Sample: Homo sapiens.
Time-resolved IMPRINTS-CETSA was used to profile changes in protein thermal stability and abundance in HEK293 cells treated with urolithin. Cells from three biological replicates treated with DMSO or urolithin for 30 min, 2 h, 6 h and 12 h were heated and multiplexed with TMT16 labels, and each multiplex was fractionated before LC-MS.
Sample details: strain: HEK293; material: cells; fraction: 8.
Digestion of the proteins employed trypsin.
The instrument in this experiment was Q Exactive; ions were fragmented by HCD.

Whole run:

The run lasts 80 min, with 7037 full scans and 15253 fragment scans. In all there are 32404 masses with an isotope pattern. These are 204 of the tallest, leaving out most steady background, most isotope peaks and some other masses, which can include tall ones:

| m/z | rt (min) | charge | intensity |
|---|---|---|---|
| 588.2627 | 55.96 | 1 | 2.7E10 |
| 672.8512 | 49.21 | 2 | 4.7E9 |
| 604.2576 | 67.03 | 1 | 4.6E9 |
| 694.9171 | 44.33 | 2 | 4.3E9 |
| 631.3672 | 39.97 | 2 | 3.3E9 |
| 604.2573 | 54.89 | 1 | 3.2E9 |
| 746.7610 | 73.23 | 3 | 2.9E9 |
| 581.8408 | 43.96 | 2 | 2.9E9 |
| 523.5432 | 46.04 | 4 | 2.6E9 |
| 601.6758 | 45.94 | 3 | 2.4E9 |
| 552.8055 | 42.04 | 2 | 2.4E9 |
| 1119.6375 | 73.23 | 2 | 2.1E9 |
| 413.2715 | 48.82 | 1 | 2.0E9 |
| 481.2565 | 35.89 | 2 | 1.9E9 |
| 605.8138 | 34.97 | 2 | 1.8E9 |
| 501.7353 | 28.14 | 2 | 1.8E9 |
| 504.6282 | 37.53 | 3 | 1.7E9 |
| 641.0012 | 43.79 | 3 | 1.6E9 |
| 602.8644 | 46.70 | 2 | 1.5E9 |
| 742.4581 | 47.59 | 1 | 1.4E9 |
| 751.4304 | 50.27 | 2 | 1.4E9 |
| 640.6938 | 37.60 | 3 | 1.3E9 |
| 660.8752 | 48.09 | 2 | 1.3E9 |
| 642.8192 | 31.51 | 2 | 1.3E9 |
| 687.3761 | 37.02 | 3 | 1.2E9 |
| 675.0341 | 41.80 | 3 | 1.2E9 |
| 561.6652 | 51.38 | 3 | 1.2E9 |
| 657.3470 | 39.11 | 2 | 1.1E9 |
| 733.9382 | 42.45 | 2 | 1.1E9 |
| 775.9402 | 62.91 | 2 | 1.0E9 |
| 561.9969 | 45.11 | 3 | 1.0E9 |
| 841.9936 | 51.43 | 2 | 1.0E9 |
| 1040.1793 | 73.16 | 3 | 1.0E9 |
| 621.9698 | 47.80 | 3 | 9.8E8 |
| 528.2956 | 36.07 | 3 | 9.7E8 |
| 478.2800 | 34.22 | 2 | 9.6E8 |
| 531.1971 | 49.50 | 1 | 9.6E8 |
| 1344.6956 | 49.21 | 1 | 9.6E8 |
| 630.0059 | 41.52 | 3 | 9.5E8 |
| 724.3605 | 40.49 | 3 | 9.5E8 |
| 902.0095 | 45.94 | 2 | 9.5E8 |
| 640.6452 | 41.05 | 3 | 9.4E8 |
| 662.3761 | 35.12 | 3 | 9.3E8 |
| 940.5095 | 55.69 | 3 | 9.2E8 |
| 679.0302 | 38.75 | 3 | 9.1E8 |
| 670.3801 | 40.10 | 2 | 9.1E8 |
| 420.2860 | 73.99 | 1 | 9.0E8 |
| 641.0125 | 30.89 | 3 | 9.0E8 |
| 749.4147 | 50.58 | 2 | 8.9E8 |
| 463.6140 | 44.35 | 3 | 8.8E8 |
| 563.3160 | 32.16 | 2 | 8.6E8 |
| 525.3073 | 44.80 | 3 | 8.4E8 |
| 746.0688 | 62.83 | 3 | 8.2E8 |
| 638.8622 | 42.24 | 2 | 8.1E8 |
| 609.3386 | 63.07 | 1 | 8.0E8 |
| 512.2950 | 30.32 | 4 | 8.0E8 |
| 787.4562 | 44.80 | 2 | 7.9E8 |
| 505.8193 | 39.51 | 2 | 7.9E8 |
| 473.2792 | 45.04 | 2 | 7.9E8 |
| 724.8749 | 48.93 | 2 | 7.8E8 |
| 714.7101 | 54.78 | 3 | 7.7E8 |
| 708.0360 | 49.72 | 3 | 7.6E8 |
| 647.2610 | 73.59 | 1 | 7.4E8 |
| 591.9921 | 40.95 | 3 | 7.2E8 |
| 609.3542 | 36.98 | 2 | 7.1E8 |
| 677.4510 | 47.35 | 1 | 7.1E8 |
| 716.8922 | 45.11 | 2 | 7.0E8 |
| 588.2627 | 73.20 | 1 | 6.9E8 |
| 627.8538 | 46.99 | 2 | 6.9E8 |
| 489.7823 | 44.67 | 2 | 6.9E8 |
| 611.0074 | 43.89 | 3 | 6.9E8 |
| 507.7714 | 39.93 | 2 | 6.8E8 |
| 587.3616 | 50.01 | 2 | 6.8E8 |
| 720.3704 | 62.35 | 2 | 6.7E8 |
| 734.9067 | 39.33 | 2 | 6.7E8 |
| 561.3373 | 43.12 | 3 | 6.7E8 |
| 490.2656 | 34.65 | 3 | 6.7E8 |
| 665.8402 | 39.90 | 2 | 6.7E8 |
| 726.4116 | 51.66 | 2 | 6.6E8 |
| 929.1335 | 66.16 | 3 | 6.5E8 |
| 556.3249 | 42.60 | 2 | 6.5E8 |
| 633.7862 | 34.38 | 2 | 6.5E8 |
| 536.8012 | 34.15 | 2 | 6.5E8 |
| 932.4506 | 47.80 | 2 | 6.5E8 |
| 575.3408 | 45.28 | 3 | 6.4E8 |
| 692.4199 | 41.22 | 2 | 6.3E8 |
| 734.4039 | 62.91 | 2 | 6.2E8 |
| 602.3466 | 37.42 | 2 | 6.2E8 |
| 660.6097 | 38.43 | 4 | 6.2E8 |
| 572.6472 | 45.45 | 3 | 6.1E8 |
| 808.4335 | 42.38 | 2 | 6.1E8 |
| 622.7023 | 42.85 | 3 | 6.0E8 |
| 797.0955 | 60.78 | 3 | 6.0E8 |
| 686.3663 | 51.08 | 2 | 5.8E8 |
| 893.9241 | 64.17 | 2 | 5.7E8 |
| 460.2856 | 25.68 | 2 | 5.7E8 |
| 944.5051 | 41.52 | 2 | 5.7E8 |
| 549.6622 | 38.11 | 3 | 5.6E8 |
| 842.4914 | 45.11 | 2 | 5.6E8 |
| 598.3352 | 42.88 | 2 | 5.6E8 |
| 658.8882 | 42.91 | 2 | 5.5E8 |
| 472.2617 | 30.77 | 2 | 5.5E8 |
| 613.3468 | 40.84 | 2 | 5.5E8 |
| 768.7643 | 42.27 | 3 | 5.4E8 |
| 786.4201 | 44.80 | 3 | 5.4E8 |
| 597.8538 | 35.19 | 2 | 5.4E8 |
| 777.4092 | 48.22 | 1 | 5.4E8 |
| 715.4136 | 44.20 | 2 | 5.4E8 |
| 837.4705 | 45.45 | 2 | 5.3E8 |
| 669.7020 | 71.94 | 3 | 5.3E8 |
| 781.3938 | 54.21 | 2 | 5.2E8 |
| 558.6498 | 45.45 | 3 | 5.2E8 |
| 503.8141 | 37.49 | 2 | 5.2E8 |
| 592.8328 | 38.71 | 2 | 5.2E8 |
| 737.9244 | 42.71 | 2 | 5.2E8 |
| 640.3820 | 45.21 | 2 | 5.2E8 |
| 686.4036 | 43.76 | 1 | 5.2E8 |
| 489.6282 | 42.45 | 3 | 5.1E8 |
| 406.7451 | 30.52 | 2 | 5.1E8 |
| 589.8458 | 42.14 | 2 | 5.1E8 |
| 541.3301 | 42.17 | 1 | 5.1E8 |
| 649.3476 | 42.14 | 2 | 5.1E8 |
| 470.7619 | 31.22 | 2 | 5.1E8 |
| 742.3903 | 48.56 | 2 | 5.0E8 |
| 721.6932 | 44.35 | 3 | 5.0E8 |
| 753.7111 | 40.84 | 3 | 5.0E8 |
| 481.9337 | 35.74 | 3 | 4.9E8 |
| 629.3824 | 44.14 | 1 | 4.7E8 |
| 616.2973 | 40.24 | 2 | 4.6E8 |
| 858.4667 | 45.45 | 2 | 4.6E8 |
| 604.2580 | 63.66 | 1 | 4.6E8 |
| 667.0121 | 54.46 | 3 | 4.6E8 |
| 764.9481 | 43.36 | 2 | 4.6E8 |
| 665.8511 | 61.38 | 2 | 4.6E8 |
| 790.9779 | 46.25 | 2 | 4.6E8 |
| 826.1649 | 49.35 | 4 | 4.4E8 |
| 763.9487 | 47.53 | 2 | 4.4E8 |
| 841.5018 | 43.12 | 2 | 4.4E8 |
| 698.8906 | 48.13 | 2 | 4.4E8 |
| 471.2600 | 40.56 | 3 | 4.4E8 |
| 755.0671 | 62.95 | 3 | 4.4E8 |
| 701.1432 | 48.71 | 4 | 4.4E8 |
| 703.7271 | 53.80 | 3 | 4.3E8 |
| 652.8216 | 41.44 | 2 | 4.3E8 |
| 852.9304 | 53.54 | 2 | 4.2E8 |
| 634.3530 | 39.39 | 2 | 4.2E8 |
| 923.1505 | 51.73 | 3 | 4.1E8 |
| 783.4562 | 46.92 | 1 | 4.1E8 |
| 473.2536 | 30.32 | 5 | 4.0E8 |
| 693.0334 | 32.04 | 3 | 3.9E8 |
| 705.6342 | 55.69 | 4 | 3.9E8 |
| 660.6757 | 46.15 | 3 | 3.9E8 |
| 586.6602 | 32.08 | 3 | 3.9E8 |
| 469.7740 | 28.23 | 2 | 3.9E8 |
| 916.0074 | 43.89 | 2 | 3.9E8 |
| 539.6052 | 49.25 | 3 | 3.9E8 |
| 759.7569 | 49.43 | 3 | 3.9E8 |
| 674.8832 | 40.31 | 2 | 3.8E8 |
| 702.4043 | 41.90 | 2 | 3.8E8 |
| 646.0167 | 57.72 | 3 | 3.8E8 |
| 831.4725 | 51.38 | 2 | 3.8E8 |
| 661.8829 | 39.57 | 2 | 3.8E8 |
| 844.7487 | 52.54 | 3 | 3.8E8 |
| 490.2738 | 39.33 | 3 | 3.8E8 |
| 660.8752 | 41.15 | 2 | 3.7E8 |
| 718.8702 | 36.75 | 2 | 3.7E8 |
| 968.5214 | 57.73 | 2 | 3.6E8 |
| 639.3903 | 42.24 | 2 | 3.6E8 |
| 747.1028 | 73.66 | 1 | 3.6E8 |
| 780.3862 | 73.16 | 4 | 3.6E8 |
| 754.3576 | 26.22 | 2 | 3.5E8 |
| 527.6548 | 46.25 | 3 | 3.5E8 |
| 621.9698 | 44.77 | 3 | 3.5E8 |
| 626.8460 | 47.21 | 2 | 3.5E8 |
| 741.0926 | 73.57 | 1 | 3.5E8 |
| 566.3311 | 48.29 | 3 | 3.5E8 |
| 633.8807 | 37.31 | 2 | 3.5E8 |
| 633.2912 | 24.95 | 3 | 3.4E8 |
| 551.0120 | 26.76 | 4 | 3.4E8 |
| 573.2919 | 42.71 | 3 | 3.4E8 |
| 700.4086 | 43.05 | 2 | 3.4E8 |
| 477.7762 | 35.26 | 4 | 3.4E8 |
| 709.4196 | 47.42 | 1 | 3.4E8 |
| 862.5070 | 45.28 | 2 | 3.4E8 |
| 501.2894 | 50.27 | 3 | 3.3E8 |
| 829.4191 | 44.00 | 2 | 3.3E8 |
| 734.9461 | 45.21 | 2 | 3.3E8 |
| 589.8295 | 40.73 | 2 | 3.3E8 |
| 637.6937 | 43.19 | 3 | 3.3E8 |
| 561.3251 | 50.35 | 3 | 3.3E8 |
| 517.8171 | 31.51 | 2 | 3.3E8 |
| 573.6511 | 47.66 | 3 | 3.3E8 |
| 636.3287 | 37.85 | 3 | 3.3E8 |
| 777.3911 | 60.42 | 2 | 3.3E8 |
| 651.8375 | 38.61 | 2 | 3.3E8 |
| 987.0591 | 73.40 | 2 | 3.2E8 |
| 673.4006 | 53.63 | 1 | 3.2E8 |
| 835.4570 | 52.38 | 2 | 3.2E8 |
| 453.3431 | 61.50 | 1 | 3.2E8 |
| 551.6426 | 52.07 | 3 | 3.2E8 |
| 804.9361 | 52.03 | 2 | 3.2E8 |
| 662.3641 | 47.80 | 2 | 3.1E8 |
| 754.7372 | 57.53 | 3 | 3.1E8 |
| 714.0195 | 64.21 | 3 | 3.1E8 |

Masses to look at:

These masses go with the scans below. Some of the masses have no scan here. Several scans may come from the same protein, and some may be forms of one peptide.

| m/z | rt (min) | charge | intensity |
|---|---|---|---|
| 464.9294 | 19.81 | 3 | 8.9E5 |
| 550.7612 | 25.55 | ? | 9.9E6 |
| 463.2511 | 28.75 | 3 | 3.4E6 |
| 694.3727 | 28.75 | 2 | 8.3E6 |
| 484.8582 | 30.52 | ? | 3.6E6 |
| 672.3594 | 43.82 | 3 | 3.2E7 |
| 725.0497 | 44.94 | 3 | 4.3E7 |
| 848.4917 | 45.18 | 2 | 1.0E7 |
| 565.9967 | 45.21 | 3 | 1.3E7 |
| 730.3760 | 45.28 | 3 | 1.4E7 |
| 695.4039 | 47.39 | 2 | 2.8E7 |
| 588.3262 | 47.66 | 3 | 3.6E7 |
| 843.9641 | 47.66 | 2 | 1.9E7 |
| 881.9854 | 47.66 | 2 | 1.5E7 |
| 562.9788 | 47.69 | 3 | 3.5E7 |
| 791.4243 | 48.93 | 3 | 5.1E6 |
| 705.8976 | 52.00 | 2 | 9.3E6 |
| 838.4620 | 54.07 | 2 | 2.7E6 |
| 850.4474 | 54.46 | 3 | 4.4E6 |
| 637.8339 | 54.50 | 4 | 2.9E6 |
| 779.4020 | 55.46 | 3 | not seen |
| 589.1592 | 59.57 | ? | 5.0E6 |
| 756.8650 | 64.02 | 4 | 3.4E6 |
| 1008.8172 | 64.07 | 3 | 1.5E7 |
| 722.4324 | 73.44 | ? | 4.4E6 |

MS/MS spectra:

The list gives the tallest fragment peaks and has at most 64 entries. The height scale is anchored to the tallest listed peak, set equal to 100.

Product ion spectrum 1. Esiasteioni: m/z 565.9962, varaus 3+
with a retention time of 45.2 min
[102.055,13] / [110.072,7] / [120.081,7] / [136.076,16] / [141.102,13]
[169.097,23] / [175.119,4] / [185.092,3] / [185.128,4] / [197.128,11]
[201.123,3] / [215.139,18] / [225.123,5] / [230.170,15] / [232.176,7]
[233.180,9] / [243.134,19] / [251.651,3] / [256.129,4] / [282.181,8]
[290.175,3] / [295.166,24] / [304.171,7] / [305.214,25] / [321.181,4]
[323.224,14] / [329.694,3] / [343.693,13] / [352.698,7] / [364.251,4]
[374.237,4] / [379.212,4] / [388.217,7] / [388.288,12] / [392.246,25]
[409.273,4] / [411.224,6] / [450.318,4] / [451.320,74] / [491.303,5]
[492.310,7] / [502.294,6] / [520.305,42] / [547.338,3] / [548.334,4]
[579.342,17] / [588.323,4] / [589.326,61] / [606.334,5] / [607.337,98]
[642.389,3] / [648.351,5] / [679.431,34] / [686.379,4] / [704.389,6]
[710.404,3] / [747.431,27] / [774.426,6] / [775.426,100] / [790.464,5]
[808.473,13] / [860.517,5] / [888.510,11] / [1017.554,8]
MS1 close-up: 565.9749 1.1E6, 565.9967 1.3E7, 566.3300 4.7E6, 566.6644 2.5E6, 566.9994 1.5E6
Best hit: [+304.2071]-SQSPALELDK[+304.2071]
Confidence: 0.99
Close rivals: none close
Protein: Nuclear receptor-binding protein (NRBP1, Q9UHY1)
Fragment annotation:
102.055,E immonium
141.102,int PA-CO
169.097,int PA
185.092,int SP
185.128,int AL
215.139,int LE-CO
225.123,int LE-H2O
243.134,int LE
256.129,int SPA
282.181,int PAL
305.214,tag ion
364.251,a1+
392.246,b1+
411.224,int PALE
451.320,y1+
492.310,a2+
502.294,b2-H2O+
520.305,b2+
548.334,y2-H2O+
579.342,a3+
589.326,b3-H2O+
607.337,b3+
679.431,y3+
686.379,b4-H2O+
704.389,b4+
747.431,a5+
775.426,b5+
790.464,y4-H2O+
808.473,y4+
860.517,a6+
888.510,b6+
1017.554,b7+

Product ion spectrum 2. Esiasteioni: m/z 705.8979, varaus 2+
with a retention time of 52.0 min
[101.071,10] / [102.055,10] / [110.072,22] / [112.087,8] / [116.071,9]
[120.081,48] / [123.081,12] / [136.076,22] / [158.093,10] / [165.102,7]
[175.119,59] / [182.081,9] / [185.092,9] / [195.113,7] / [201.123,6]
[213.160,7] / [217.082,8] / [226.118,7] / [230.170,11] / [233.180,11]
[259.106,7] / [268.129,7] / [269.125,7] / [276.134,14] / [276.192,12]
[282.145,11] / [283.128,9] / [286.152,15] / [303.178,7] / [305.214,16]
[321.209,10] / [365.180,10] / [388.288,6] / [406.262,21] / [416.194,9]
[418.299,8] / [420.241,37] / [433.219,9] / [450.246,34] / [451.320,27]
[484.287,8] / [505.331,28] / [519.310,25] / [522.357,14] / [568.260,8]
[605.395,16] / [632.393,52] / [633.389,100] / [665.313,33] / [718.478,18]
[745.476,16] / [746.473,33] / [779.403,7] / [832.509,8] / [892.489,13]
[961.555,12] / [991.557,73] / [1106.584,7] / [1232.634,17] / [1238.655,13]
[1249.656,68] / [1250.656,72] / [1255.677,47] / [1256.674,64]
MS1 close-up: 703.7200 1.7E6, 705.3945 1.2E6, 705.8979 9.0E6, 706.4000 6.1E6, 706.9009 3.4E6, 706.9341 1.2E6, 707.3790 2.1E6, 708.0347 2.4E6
Best hit: [+304.2071]-DVLISEFQR
Confidence: 0.99
Close rivals: none close
Protein: Protein ILRUN (ILRUN, Q9H6K1)
Fragment annotation:
101.071,Q immonium
102.055,E immonium
112.087,R-NH3 immonium
120.081,F immonium
158.093,y1-NH3+
175.119,y1+
286.152,y2-NH3+
303.178,y2+
305.214,tag ion
420.241,b1+
433.219,y3-NH3+
450.246,y3+
519.310,b2+
632.393,b3+
745.476,b4+
779.403,y6+
832.509,b5+
892.489,y7+
961.555,b6+
991.557,y8+

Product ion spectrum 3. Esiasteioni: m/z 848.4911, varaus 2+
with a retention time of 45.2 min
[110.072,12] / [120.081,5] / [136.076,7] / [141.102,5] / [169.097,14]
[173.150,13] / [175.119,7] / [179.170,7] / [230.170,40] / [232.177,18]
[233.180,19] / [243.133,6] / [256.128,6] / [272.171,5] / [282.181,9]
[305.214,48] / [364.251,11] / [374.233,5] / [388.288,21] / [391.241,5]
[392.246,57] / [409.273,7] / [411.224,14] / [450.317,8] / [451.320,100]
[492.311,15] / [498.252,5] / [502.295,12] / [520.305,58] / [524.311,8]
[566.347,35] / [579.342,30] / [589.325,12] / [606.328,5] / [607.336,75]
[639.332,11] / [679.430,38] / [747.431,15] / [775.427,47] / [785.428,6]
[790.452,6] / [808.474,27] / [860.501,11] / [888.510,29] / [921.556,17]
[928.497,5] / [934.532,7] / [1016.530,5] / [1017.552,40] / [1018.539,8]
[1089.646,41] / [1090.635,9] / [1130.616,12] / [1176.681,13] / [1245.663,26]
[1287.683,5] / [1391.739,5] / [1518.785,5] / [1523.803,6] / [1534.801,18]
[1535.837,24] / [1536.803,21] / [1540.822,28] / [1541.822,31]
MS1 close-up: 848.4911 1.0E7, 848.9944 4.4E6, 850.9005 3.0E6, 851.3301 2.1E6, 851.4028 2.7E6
Same neutral mass as scan 1, in a different charge state and at about the same time. Shared peaks include scan 1's b2+, b3+, b5+, b6+, b7+, y1+, y3+ and y4+.
Best hit: [+304.2071]-SQSPALELDK[+304.2071]
Confidence: 0.99
Close rivals: none close
Protein: Nuclear receptor-binding protein (NRBP1, Q9UHY1)
Fragment annotation:
141.102,int PA-CO
169.097,int PA
243.133,int LE
256.128,int SPA
282.181,int PAL
305.214,tag ion
364.251,a1+
392.246,b1+
411.224,int PALE
451.320,y1+
492.311,a2+
502.295,b2-H2O+
520.305,b2+
524.311,int PALEL
566.347,y2+
579.342,a3+
589.325,b3-H2O+
607.336,b3+
639.332,int PALELD
679.430,y3+
747.431,a5+
775.427,b5+
808.474,y4+
888.510,b6+
921.556,y5+
1017.552,b7+
1089.646,y7+
1176.681,y8+
1245.663,b9+

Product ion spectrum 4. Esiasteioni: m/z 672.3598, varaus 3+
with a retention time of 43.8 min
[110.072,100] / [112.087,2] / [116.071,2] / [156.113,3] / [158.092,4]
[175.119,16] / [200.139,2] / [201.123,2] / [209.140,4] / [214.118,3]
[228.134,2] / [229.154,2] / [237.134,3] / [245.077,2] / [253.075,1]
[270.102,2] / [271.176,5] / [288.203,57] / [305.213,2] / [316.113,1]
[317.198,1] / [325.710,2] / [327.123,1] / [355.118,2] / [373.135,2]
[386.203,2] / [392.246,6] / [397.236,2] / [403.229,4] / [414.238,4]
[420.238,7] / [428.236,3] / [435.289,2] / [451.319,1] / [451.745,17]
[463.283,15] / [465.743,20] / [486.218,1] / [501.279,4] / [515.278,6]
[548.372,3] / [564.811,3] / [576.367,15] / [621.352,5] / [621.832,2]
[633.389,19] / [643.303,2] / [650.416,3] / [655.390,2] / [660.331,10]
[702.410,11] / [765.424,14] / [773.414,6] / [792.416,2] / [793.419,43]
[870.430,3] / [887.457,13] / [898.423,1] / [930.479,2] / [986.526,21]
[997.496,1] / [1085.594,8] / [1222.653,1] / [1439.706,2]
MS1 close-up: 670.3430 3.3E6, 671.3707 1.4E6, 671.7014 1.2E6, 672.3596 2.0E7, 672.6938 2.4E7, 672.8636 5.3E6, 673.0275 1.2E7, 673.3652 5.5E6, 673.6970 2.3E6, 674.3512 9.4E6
Best hit: [+304.2071]-SAIGC[+57.0215]HVVNIGAEDLR
Confidence: 0.99
Close rivals: none close
Protein: Plastin-3 (PLS3, P13797)
Fragment annotation:
110.072,H immonium
112.087,R-NH3 immonium
158.092,y1-NH3+
175.119,y1+
200.139,int NI-CO
209.140,int HV-CO
214.118,int VN
228.134,int NI
237.134,int HV
245.077,int ED
271.176,y2-NH3+
288.203,y2+
305.213,tag ion
316.113,int AED
355.118,int GC[+57.0215]H
373.135,int GAED
386.203,y3-NH3+
392.246,b1+
403.229,y3+
435.289,a2+
463.283,b2+
465.743,b6++
515.278,b7++
548.372,a3+
564.811,b8++
576.367,b3+
621.832,b9++
633.389,b4+
643.303,y6-NH3+
660.331,y6+
765.424,a5+
773.414,y7+
793.419,b5+
870.430,y8-NH3+
887.457,y8+
930.479,b6+
986.526,y9+
1085.594,y10+
1222.653,y11+
1439.706,y13+

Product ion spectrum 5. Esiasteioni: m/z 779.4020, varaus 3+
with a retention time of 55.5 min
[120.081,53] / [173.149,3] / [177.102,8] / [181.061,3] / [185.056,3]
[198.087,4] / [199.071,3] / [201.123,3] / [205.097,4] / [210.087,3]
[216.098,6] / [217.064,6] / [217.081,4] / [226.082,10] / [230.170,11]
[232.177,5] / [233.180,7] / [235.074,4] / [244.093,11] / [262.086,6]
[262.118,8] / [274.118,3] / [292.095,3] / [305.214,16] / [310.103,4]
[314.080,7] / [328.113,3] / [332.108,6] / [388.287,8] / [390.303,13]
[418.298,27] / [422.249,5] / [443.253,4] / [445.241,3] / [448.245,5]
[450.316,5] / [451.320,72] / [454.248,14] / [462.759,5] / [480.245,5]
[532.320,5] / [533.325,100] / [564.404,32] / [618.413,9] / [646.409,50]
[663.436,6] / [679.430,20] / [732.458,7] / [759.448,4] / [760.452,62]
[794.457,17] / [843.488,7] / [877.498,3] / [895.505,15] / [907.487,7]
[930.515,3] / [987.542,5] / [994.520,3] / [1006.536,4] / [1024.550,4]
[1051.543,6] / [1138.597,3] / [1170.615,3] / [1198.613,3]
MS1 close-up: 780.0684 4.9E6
Best hit: [+304.2071]-IDINM[+15.9949]SGFNETDDLK[+304.2071]
Confidence: 0.99
Close rivals: none close
Protein: Plastin-3 (PLS3, P13797)
Fragment annotation:
120.081,F immonium
177.102,int GF-CO
199.071,int TD-H2O
205.097,int GF
216.098,int NE-CO
217.064,int M[+15.9949]S-H2O
217.081,int TD
226.082,int NE-H2O
235.074,int M[+15.9949]S
244.093,int NE
262.086,int NM[+15.9949]
262.118,int FN
292.095,int M[+15.9949]SG
305.214,tag ion
332.108,int TDD
390.303,a1+
418.298,b1+
451.320,y1+
533.325,b2+
564.404,y2+
618.413,a3+
646.409,b3+
679.430,y3+
732.458,a4+
760.452,b4+
794.457,y4+
843.488,b5-CH4SO+
877.498,y5-H2O+
895.505,y5+
907.487,b5+
930.515,b6-CH4SO+
987.542,b7-CH4SO+
994.520,b6+
1006.536,y6-H2O+
1024.550,y6+
1051.543,b7+
1138.597,y7+
1170.615,a8+
1198.613,b8+

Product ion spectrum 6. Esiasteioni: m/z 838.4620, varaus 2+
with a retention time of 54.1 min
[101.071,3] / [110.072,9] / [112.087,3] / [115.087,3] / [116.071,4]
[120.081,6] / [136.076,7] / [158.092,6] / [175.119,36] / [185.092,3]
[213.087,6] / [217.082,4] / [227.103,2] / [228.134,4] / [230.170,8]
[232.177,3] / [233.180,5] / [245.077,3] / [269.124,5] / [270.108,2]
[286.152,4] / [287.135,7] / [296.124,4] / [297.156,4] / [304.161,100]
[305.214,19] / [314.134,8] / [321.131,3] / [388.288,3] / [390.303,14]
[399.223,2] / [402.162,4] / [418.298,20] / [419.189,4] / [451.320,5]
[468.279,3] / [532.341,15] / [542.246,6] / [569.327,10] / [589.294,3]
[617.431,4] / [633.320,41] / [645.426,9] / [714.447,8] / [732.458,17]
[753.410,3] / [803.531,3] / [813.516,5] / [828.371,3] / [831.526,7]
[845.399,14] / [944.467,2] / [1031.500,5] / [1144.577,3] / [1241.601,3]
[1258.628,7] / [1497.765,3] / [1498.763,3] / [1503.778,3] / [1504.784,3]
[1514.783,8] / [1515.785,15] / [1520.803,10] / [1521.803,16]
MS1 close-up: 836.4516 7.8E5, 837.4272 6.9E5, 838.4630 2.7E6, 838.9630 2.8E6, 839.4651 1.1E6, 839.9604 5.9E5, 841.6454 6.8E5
Best hit: [+304.2071]-INLSVPDTIDER
Confidence: 0.99
Close rivals: none close
Protein: Plastin-3 (PLS3, P13797) (or a close relative)
Fragment annotation:
112.087,R-NH3 immonium
158.092,y1-NH3+
175.119,y1+
185.092,int PD-CO
213.087,int PD
217.082,int DT
228.134,int NL
245.077,int DE
286.152,y2-H2O+
287.135,y2-NH3+
296.124,int PDT-H2O
304.161,y2+
305.214,tag ion
314.134,int PDT
390.303,a1+
402.162,y3-NH3+
418.298,b1+
419.189,y3+
532.341,b2+
542.246,int PDTID
617.431,a3+
633.320,y5+
645.426,b3+
714.447,b4-H2O+
732.458,b4+
803.531,a5+
813.516,b5-H2O+
828.371,y7-NH3+
831.526,b5+
845.399,y7+
944.467,y8+
1031.500,y9+
1144.577,y10+
1241.601,y11-NH3+
1258.628,y11+

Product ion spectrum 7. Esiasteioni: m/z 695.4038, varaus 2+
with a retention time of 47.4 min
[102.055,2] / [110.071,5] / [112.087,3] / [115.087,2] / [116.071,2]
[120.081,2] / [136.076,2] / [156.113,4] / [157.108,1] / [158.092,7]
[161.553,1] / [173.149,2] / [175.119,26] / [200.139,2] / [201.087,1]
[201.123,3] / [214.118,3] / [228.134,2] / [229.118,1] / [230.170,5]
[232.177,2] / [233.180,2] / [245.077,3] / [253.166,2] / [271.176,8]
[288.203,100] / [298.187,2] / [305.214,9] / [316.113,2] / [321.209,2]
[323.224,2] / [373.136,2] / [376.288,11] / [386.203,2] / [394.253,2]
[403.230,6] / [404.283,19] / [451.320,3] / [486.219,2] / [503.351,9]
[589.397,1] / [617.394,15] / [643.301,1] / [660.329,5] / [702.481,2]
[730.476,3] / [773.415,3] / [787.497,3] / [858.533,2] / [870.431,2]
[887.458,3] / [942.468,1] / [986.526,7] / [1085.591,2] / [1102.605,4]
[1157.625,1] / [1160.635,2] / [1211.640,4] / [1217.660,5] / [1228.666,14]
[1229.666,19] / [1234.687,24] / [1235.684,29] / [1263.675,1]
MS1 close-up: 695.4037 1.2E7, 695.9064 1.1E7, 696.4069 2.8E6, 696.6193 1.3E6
Compared with scan 4, this peptide measures about 625.26 Da lighter. Shared peaks include that scan's y1+, y2+, y3+, y6+, y7+, y8+ and y9+.
Best hit: [+304.2071]-VVNIGAEDLR
Confidence: 0.99
Close rivals: none close
Protein: Plastin-3 (PLS3, P13797)
Fragment annotation:
102.055,E immonium
112.087,R-NH3 immonium
157.108,y1-H2O+
158.092,y1-NH3+
175.119,y1+
200.139,int NI-CO
201.087,int AE
201.123,int DL-CO
214.118,int VN
228.134,int NI
229.118,int DL
245.077,int ED
271.176,y2-NH3+
288.203,y2+
305.214,tag ion
316.113,int AED
373.136,int GAED
376.288,a1+
386.203,y3-NH3+
403.230,y3+
404.283,b1+
503.351,b2+
589.397,a3+
617.394,b3+
643.301,y6-NH3+
660.329,y6+
702.481,a4+
730.476,b4+
773.415,y7+
787.497,b5+
858.533,b6+
870.431,y8-NH3+
887.458,y8+
986.526,y9+
1102.605,b8+

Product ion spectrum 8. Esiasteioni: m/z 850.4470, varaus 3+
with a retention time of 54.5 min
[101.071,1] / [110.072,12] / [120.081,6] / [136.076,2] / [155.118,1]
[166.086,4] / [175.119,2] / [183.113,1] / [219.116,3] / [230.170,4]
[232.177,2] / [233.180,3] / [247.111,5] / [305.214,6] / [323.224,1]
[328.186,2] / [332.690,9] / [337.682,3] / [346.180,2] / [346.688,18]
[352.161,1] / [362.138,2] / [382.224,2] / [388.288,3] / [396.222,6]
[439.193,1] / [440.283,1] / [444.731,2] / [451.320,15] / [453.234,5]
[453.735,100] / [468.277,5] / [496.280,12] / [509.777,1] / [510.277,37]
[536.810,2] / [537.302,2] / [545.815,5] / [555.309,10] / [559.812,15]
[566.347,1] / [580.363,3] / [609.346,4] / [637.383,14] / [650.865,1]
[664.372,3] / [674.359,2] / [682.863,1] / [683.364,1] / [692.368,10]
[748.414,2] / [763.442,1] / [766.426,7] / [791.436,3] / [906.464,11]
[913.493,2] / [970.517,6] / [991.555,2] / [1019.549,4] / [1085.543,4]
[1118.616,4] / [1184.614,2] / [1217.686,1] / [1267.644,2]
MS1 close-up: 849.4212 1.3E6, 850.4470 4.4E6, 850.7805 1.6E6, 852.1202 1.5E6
Best hit: [+304.2071]-YSHVDLVVM[+15.9949]VDGFEGEK[+304.2071] as its M+1 isotope
Confidence: 0.99
Close rivals: none close
Protein: Serine--tRNA ligase, cytoplasmic (SARS1, P49591)
Fragment annotation:
110.072,H immonium
120.081,F immonium
136.076,Y immonium
219.116,int VM[+15.9949]-CO
247.111,int VM[+15.9949]
305.214,tag ion
328.186,int VDL
337.682,b3-H2O++
346.180,int VVM[+15.9949]
346.688,b3++
352.161,int HVD
362.138,int M[+15.9949]VD
396.222,b4++
439.193,int SHVD
440.283,a1+
444.731,b5-H2O++
451.320,y1+
453.735,b5++
468.277,b1+
510.277,b6++
537.302,b2-H2O+
555.309,b2+
559.812,b7++
580.363,y2+
609.346,b8++
637.383,y3+
664.372,a3+
674.359,b3-H2O+
682.863,b9++
683.364,b9++ M+1
692.368,b3+
748.414,y4-H2O+
763.442,a4+
766.426,y4+
791.436,b4+
906.464,b5+
913.493,y5+
970.517,y6+
991.555,a6+
1019.549,b6+
1085.543,y7+
1118.616,b7+
1184.614,y8+
1217.686,b8+
1267.644,y9-CH4SO+

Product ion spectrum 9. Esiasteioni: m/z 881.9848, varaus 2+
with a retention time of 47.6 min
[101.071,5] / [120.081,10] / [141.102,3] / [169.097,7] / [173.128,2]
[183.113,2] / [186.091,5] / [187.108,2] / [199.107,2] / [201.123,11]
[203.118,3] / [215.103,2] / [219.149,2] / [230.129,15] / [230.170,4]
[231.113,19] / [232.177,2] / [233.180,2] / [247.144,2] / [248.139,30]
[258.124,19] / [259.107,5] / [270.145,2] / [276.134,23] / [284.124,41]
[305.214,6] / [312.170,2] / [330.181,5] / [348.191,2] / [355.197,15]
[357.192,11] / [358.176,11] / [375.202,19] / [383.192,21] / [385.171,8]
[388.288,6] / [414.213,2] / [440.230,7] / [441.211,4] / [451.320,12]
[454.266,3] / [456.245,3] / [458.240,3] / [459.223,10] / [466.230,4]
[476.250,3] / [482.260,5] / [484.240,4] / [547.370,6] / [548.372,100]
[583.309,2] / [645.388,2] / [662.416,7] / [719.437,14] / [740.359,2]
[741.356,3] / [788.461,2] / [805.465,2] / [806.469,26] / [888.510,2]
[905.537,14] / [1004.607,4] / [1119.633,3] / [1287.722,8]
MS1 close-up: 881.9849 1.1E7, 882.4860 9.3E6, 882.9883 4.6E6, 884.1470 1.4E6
Best hit: QFVTPADVVSGNPK[+304.2071]
Confidence: 0.99
Close rivals: none close
Protein: Plastin-3 (PLS3, P13797) (or a close relative)
Fragment annotation:
101.071,a1+
120.081,F immonium
141.102,int PA-CO
169.097,int PA
173.128,int VT-CO
183.113,int VT-H2O
187.108,int VS
199.107,int TP
201.123,int VT
215.103,int DV
219.149,int FV-CO
247.144,int FV
248.139,a2+
258.124,b2-H2O+
259.107,b2-NH3+
270.145,int TPA
276.134,b2+
284.124,int PAD
305.214,tag ion
330.181,int FVT-H2O
348.191,int FVT
357.192,b3-H2O+
358.176,b3-NH3+
375.202,b3+
383.192,int PADV
385.171,int TPAD
451.320,y1+
458.240,b4-H2O+
459.223,b4-NH3+
476.250,b4+
482.260,int PADVV
548.372,y2+
645.388,y3-NH3+
662.416,y3+
719.437,y4+
741.356,b7-H2O+
788.461,y5-H2O+
806.469,y5+
888.510,y6-NH3+
905.537,y6+
1004.607,y7+
1119.633,y8+
1287.722,y10+

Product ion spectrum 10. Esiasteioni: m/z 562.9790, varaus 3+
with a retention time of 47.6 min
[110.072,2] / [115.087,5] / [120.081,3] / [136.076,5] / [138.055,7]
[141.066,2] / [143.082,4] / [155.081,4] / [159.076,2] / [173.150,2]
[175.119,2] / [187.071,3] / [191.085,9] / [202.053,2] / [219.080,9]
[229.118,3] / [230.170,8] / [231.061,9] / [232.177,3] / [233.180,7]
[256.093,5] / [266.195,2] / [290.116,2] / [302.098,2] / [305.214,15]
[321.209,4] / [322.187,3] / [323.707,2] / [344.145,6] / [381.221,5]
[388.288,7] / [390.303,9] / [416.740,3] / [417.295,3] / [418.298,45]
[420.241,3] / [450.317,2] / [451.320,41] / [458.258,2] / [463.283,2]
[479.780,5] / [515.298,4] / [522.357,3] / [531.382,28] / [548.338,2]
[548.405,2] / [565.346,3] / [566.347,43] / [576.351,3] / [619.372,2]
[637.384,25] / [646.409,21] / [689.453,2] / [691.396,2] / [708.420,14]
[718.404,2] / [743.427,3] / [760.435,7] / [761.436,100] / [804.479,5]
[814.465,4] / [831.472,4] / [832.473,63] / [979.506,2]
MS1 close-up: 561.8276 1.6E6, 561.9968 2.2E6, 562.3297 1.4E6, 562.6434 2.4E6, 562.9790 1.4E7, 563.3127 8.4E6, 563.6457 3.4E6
Best hit: [+304.2071]-LLDDAM[+15.9949]AADK[+304.2071]
Confidence: 0.99
Close rivals: none close
Protein: Glyoxalase domain-containing protein 4 (GLOD4, Q9HC38)
Fragment annotation:
115.087,int AA-CO
143.082,int AA
159.076,int DA-CO
187.071,int DA
191.085,int AM[+15.9949]-CO
219.080,int AM[+15.9949]
229.118,int LD
231.061,int DD
290.116,int AM[+15.9949]A
302.098,int DDA
305.214,tag ion
344.145,int LDD
390.303,a1+
418.298,b1+
451.320,y1+
531.382,b2+
548.338,y2-H2O+
566.347,y2+
619.372,y3-H2O+
637.384,y3+
646.409,b3+
691.396,y4-NH3+
708.420,y4+
743.427,b4-H2O+
761.436,b4+
804.479,a5+
814.465,b5-H2O+
832.473,b5+
979.506,b6+

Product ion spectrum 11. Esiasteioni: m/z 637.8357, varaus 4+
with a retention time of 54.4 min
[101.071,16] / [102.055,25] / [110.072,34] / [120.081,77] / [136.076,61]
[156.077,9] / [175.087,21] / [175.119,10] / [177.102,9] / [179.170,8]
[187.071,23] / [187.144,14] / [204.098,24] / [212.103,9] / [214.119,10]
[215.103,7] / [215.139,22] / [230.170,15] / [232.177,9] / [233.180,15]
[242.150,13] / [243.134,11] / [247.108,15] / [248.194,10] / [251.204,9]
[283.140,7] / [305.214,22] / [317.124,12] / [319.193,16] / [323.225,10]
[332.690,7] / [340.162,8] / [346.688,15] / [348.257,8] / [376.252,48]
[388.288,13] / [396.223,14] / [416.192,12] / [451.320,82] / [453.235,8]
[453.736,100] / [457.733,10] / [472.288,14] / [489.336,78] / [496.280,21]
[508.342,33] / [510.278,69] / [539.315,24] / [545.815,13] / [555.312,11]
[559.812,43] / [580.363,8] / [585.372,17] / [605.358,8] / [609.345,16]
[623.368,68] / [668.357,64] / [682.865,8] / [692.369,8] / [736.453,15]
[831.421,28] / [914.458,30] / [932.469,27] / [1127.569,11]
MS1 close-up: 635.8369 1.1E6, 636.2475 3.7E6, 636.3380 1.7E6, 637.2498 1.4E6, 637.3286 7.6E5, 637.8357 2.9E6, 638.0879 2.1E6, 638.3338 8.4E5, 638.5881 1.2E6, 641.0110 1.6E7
Best hit: [+304.2071]-YSHVDLVVM[+15.9949]VDGFEGEK[+304.2071]
Confidence: 0.99
Close rivals: none close
Protein: Serine--tRNA ligase, cytoplasmic (SARS1, P49591)
Fragment annotation:
102.055,E immonium
110.072,H immonium
120.081,F immonium
136.076,Y immonium
305.214,tag ion
319.193,y3++
346.688,b3++
396.223,b4++
451.320,y1+
453.736,b5++
510.278,b6++
555.312,b2+
559.812,b7++
580.363,y2+
609.345,b8++
682.865,b9++
692.369,b3+

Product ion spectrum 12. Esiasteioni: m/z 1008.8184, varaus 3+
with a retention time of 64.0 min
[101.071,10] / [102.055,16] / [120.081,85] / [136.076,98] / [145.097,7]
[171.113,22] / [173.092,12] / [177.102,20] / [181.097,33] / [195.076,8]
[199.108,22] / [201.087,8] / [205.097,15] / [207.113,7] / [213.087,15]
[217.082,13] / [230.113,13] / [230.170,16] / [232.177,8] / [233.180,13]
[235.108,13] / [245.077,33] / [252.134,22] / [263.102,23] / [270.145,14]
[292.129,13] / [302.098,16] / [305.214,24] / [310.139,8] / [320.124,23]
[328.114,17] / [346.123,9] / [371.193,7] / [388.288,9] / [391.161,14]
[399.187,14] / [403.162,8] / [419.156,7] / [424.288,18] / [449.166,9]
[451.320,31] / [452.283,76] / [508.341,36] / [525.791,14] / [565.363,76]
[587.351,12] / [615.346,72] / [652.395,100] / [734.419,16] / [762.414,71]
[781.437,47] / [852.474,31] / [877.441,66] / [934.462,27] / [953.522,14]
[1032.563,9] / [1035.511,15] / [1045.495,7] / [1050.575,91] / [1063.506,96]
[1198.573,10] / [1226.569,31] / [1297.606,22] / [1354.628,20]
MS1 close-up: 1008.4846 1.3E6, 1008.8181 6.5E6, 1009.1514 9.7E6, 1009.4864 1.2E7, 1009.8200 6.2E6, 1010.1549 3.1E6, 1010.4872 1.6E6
Best hit: [+304.2071]-FYFN[+0.9840]GEYAGFDETQPTAESGGK[+304.2071]
Confidence: 0.99
Close rivals: none close
Protein: Phosphoserine phosphatase (PSPH, P78330)
Fragment annotation:
101.071,Q immonium
102.055,E immonium
120.081,F immonium
136.076,Y immonium
145.097,int TA-CO
171.113,int PT-CO
173.092,int TA
177.102,int GF-CO
181.097,int PT-H2O
199.108,int PT
201.087,int AE
205.097,int GF
207.113,int YA-CO
217.082,int ES
230.113,int TQ
235.108,int YA
245.077,int DE
252.134,int PTA-H2O
263.102,int FN[+0.9840]
270.145,int PTA
292.129,int YAG
302.098,int N[+0.9840]GE
305.214,tag ion
320.124,int FN[+0.9840]G
328.114,int DET-H2O
346.123,int DET
391.161,int AGFD
399.187,int PTAE
424.288,a1+
449.166,int FN[+0.9840]GE
451.320,y1+
452.283,b1+
508.341,y2+
525.791,y8++
565.363,y3+
587.351,a2+
615.346,b2+
652.395,y4+
734.419,a3+
762.414,b3+
781.437,y5+
852.474,y6+
877.441,b4+
934.462,b5+
953.522,y7+
1032.563,y8-H2O+
1035.511,a6+
1045.495,b6-H2O+
1050.575,y8+
1063.506,b6+
1198.573,a7+
1226.569,b7+
1297.606,b8+
1354.628,b9+

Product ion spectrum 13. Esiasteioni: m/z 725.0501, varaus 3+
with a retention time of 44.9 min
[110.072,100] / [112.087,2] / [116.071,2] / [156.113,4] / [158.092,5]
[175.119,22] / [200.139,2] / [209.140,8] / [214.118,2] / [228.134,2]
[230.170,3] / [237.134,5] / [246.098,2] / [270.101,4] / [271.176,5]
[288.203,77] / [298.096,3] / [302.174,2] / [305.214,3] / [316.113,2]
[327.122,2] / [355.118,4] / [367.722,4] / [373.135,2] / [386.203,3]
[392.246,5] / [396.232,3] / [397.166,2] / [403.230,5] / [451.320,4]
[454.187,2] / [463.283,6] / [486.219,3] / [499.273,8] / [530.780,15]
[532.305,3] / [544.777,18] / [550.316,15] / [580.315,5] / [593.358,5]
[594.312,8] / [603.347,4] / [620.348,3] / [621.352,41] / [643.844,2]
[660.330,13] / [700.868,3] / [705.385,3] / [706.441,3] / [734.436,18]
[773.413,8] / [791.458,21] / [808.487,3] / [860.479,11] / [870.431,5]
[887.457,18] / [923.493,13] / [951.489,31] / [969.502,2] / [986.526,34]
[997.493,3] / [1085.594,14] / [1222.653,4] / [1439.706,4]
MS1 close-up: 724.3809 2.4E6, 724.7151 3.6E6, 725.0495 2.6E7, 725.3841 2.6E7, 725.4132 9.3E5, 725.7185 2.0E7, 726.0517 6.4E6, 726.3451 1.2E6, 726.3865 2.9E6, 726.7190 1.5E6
Relative to scan 4, this peptide measures about 158.07 Da heavier. The peaks in common include that scan's y3+, y6+, y7+, y8+, y9+, y10+, y11+ and y13+. Moved by the same mass, divided by the ion's charge: that scan's b3+ to 734.436 (b5+ here), b4+ to 791.458 (b6+ here), b5+ to 951.489 (b7+ here), b6++ to 544.777 (b8++ here), b7++ to 594.312 (b9++ here).
Best hit: [+304.2071]-SASAIGC[+57.0215]HVVNIGAEDLR
Confidence: 0.99
Close rivals: none close
Protein: Plastin-3 (PLS3, P13797)
Fragment annotation:
110.072,H immonium
112.087,R-NH3 immonium
158.092,y1-NH3+
175.119,y1+
200.139,int NI-CO
209.140,int HV-CO
214.118,int VN
228.134,int NI
237.134,int HV
270.101,int C[+57.0215]H-CO
271.176,y2-NH3+
288.203,y2+
298.096,int C[+57.0215]H
305.214,tag ion
316.113,int AED
355.118,int GC[+57.0215]H
373.135,int GAED
386.203,y3-NH3+
392.246,b1+
397.166,int C[+57.0215]HV
403.230,y3+
454.187,int GC[+57.0215]HV
463.283,b2+
532.305,b3-H2O+
544.777,b8++
550.316,b3+
593.358,a4+
594.312,b9++
603.347,b4-H2O+
621.352,b4+
643.844,b10++
660.330,y6+
700.868,b11++
706.441,a5+
734.436,b5+
773.413,y7+
791.458,b6+
870.431,y8-NH3+
887.457,y8+
923.493,a7+
951.489,b7+
969.502,y9-NH3+
986.526,y9+
1085.594,y10+
1222.653,y11+
1439.706,y13+

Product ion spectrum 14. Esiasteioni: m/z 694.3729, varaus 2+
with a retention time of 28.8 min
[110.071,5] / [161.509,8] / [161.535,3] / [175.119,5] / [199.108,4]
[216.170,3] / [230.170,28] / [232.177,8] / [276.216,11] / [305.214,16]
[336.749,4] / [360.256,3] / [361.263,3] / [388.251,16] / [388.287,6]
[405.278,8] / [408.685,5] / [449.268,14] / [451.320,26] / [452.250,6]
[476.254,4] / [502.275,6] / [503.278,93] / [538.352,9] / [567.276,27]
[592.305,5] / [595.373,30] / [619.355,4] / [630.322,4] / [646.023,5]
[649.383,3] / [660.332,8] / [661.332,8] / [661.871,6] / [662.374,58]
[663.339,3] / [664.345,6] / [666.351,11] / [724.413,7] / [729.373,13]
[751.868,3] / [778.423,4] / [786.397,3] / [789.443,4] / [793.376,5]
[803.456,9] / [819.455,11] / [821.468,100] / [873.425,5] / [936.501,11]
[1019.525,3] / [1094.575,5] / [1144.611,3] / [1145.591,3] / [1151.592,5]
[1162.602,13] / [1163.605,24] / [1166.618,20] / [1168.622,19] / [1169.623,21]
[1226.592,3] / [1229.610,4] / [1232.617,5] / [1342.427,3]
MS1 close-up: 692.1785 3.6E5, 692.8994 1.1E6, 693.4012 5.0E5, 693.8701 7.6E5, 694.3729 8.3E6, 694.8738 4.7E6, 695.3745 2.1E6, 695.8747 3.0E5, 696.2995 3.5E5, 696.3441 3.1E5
Best hit: [+304.2071]-M[+15.9949]DPEGSK[+304.2071]
Confidence: 0.99
Close rivals: none close
Protein: Glyoxalase domain-containing protein 4 (GLOD4, Q9HC38)
Fragment annotation:
305.214,tag ion
451.320,y1+
452.250,b1+
503.278,b2-CH4SO+
538.352,y2+
567.276,b2+
595.373,y3+
662.374,p-CH4SO++
724.413,y4+
729.373,b4-CH4SO+
786.397,b5-CH4SO+
793.376,b4+
803.456,y5-H2O+
821.468,y5+
873.425,b6-CH4SO+
936.501,y6+

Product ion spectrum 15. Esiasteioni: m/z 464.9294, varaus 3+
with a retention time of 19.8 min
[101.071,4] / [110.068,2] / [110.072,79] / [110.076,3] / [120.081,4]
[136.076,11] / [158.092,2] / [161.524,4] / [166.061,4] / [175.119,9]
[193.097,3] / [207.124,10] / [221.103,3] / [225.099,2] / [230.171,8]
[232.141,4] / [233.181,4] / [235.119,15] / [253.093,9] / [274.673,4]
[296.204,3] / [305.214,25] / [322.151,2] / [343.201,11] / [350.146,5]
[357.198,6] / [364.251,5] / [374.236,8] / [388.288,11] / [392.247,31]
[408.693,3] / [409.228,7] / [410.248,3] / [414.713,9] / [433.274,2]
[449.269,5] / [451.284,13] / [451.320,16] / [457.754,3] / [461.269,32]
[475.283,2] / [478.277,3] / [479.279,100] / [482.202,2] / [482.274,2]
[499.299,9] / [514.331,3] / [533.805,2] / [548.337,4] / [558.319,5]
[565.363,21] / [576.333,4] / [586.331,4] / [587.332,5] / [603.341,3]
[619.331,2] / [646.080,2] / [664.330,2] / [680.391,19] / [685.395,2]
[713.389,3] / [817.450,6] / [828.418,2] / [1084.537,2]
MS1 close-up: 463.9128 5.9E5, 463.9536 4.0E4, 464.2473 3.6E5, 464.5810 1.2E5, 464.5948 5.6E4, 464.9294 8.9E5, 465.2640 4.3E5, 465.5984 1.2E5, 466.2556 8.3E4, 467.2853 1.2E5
Best hit: [+304.2071]-SSPHDNK[+304.2071]
Confidence: 0.99
Close rivals: none close
Protein: Serine--tRNA ligase, cytoplasmic (SARS1, P49591)
Fragment annotation:
110.072,H immonium
207.124,int PH-CO
225.099,int HD-CO
235.119,int PH
253.093,int HD
274.673,y2-NH3++
305.214,tag ion
322.151,int SPH
350.146,int PHD
357.198,b4++
364.251,a1+
392.247,b1+
409.228,y4++
414.713,b5++
451.284,a2+
451.320,y1+
457.754,y5++
461.269,b2-H2O+
479.279,b2+
548.337,a3+
558.319,b3-H2O+
565.363,y2+
576.333,b3+
680.391,y3+
685.395,a4+
713.389,b4+
817.450,y4+
828.418,b5+

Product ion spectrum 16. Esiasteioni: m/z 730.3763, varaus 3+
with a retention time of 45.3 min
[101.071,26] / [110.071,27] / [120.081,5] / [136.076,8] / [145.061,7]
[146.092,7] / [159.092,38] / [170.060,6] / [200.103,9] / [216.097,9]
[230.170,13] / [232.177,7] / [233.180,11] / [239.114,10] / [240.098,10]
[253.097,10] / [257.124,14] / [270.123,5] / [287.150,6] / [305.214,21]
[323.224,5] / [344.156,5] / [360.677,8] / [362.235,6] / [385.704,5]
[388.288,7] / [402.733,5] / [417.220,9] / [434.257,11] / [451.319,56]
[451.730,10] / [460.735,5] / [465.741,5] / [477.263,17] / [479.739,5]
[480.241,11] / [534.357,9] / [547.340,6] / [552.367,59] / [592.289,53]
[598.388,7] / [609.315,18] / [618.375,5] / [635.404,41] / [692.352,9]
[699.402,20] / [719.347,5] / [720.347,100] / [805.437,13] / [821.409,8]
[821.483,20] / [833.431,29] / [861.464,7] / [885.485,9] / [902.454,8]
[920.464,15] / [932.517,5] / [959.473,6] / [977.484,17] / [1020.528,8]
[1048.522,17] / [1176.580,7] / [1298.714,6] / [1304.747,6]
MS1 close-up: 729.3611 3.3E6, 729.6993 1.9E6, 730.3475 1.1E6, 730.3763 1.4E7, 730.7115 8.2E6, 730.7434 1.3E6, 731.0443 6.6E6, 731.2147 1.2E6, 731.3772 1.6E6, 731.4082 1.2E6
Best hit: [+304.2071]-GDDQLSGAQQWM[+15.9949]TK[+304.2071]
Confidence: 0.99
Close rivals: none close
Protein: Proline-rich protein PRCC (PRCC, Q92733)
Fragment annotation:
101.071,Q immonium
145.061,int SG
159.092,W immonium
200.103,int AQ
216.097,int SGA
257.124,int QQ
305.214,tag ion
344.156,int SGAQ
362.235,b1+
451.319,y1+
477.263,b2+
534.357,y2-H2O+
552.367,y2+
592.289,b3+
635.404,y3-CH4SO+
692.352,a4+
699.402,y3+
720.347,b4+
805.437,a5+
821.483,y4-CH4SO+
833.431,b5+
885.485,y4+
902.454,b6-H2O+
920.464,b6+
959.473,b7-H2O+
977.484,b7+
1020.528,a8+
1048.522,b8+
1176.580,b9+

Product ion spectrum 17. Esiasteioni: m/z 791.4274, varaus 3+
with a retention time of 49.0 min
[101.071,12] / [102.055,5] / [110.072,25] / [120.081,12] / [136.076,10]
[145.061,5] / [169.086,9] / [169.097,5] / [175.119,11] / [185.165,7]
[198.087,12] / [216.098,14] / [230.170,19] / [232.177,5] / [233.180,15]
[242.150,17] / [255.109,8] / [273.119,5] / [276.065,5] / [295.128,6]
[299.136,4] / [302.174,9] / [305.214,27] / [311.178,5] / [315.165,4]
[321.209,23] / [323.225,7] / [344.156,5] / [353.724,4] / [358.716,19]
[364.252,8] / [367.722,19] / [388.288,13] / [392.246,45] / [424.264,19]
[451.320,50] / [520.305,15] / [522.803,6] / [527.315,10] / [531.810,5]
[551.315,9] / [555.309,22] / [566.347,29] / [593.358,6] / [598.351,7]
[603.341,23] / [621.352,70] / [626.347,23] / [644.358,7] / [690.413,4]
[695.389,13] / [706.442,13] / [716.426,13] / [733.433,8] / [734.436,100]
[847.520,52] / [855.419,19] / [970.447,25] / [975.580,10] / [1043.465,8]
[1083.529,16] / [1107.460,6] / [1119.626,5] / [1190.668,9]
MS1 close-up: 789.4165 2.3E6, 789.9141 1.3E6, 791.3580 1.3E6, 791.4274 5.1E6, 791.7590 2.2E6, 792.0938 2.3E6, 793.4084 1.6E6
Best hit: [+304.2071]-SQTIIQSGAVIDC[+57.0215]EDK[+304.2071]
Confidence: 0.99
Close rivals: none close
Protein: Serine/threonine-protein phosphatase 6 regulatory ankyrin repeat subunit A (ANKRD28, O15084)
Fragment annotation:
101.071,Q immonium
102.055,E immonium
145.061,int SG
198.087,int QS-H2O
216.098,int QS
242.150,int IQ
255.109,int QSG-H2O
273.119,int QSG
276.065,int DC[+57.0215]
305.214,tag ion
315.165,int SGAV
344.156,int QSGA
364.252,a1+
392.246,b1+
451.320,y1+
520.305,b2+
566.347,y2+
593.358,a3+
603.341,b3-H2O+
621.352,b3+
695.389,y3+
706.442,a4+
716.426,b4-H2O+
734.436,b4+
847.520,b5+
855.419,y4+
970.447,y5+
975.580,b6+
1083.529,y6+
1119.626,b8+
1190.668,b9+

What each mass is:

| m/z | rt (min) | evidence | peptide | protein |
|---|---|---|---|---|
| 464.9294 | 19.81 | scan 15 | [+304.2071]-SSPHDNK[+304.2071] | SARS1 |
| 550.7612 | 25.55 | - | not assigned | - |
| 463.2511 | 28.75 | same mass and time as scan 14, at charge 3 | [+304.2071]-M[+15.9949]DPEGSK[+304.2071] | GLOD4 |
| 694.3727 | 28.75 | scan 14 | [+304.2071]-M[+15.9949]DPEGSK[+304.2071] | GLOD4 |
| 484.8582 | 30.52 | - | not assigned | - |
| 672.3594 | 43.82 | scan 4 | [+304.2071]-SAIGC[+57.0215]HVVNIGAEDLR | PLS3 |
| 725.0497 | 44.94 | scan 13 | [+304.2071]-SASAIGC[+57.0215]HVVNIGAEDLR | PLS3 |
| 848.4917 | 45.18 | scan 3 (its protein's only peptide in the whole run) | [+304.2071]-SQSPALELDK[+304.2071] | NRBP1 (rests on one peptide) |
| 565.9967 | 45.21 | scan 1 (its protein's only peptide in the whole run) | [+304.2071]-SQSPALELDK[+304.2071] | NRBP1 (rests on one peptide) |
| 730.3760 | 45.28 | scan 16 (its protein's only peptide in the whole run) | [+304.2071]-GDDQLSGAQQWM[+15.9949]TK[+304.2071] | PRCC (rests on one peptide) |
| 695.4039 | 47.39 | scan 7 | [+304.2071]-VVNIGAEDLR | PLS3 |
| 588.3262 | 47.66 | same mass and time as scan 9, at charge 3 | QFVTPADVVSGNPK[+304.2071] | PLS3 (or a close relative) |
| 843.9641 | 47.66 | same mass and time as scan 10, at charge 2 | [+304.2071]-LLDDAM[+15.9949]AADK[+304.2071] | GLOD4 |
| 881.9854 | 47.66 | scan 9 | QFVTPADVVSGNPK[+304.2071] | PLS3 (or a close relative) |
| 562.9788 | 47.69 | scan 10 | [+304.2071]-LLDDAM[+15.9949]AADK[+304.2071] | GLOD4 |
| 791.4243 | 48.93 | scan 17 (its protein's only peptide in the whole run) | [+304.2071]-SQTIIQSGAVIDC[+57.0215]EDK[+304.2071] | ANKRD28 (rests on one peptide) |
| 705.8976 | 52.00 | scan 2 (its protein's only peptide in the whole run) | [+304.2071]-DVLISEFQR | ILRUN (rests on one peptide) |
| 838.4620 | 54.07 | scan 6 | [+304.2071]-INLSVPDTIDER | PLS3 (or a close relative) |
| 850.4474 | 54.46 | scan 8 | [+304.2071]-YSHVDLVVM[+15.9949]VDGFEGEK[+304.2071] as its M+1 isotope | SARS1 |
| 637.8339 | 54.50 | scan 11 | [+304.2071]-YSHVDLVVM[+15.9949]VDGFEGEK[+304.2071] | SARS1 |
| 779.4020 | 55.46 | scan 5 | [+304.2071]-IDINM[+15.9949]SGFNETDDLK[+304.2071] | PLS3 |
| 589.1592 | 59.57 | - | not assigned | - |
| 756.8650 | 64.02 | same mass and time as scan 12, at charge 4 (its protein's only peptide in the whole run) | [+304.2071]-FYFN[+0.9840]GEYAGFDETQPTAESGGK[+304.2071] | PSPH (rests on one peptide) |
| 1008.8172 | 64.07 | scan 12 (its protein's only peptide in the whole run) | [+304.2071]-FYFN[+0.9840]GEYAGFDETQPTAESGGK[+304.2071] | PSPH (rests on one peptide) |
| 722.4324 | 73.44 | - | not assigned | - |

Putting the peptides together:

- Scans 4, 5, 6, 7, 9 and 13: 6 peptides of Plastin-3 (PLS3, P13797). These scans cover residues 170-181, 203-220, 321-335 and 351-364 of its 630 residues. 2 of the peptides could also come from a close relative.
- Scans 8, 11 and 15: 2 peptides of Serine--tRNA ligase, cytoplasmic (SARS1, P49591). These scans cover residues 168-184 and 330-336 of its 514 residues.
- Scans 10 and 14: 2 peptides of Glyoxalase domain-containing protein 4 (GLOD4, Q9HC38). These scans cover residues 282-298 of its 313 residues.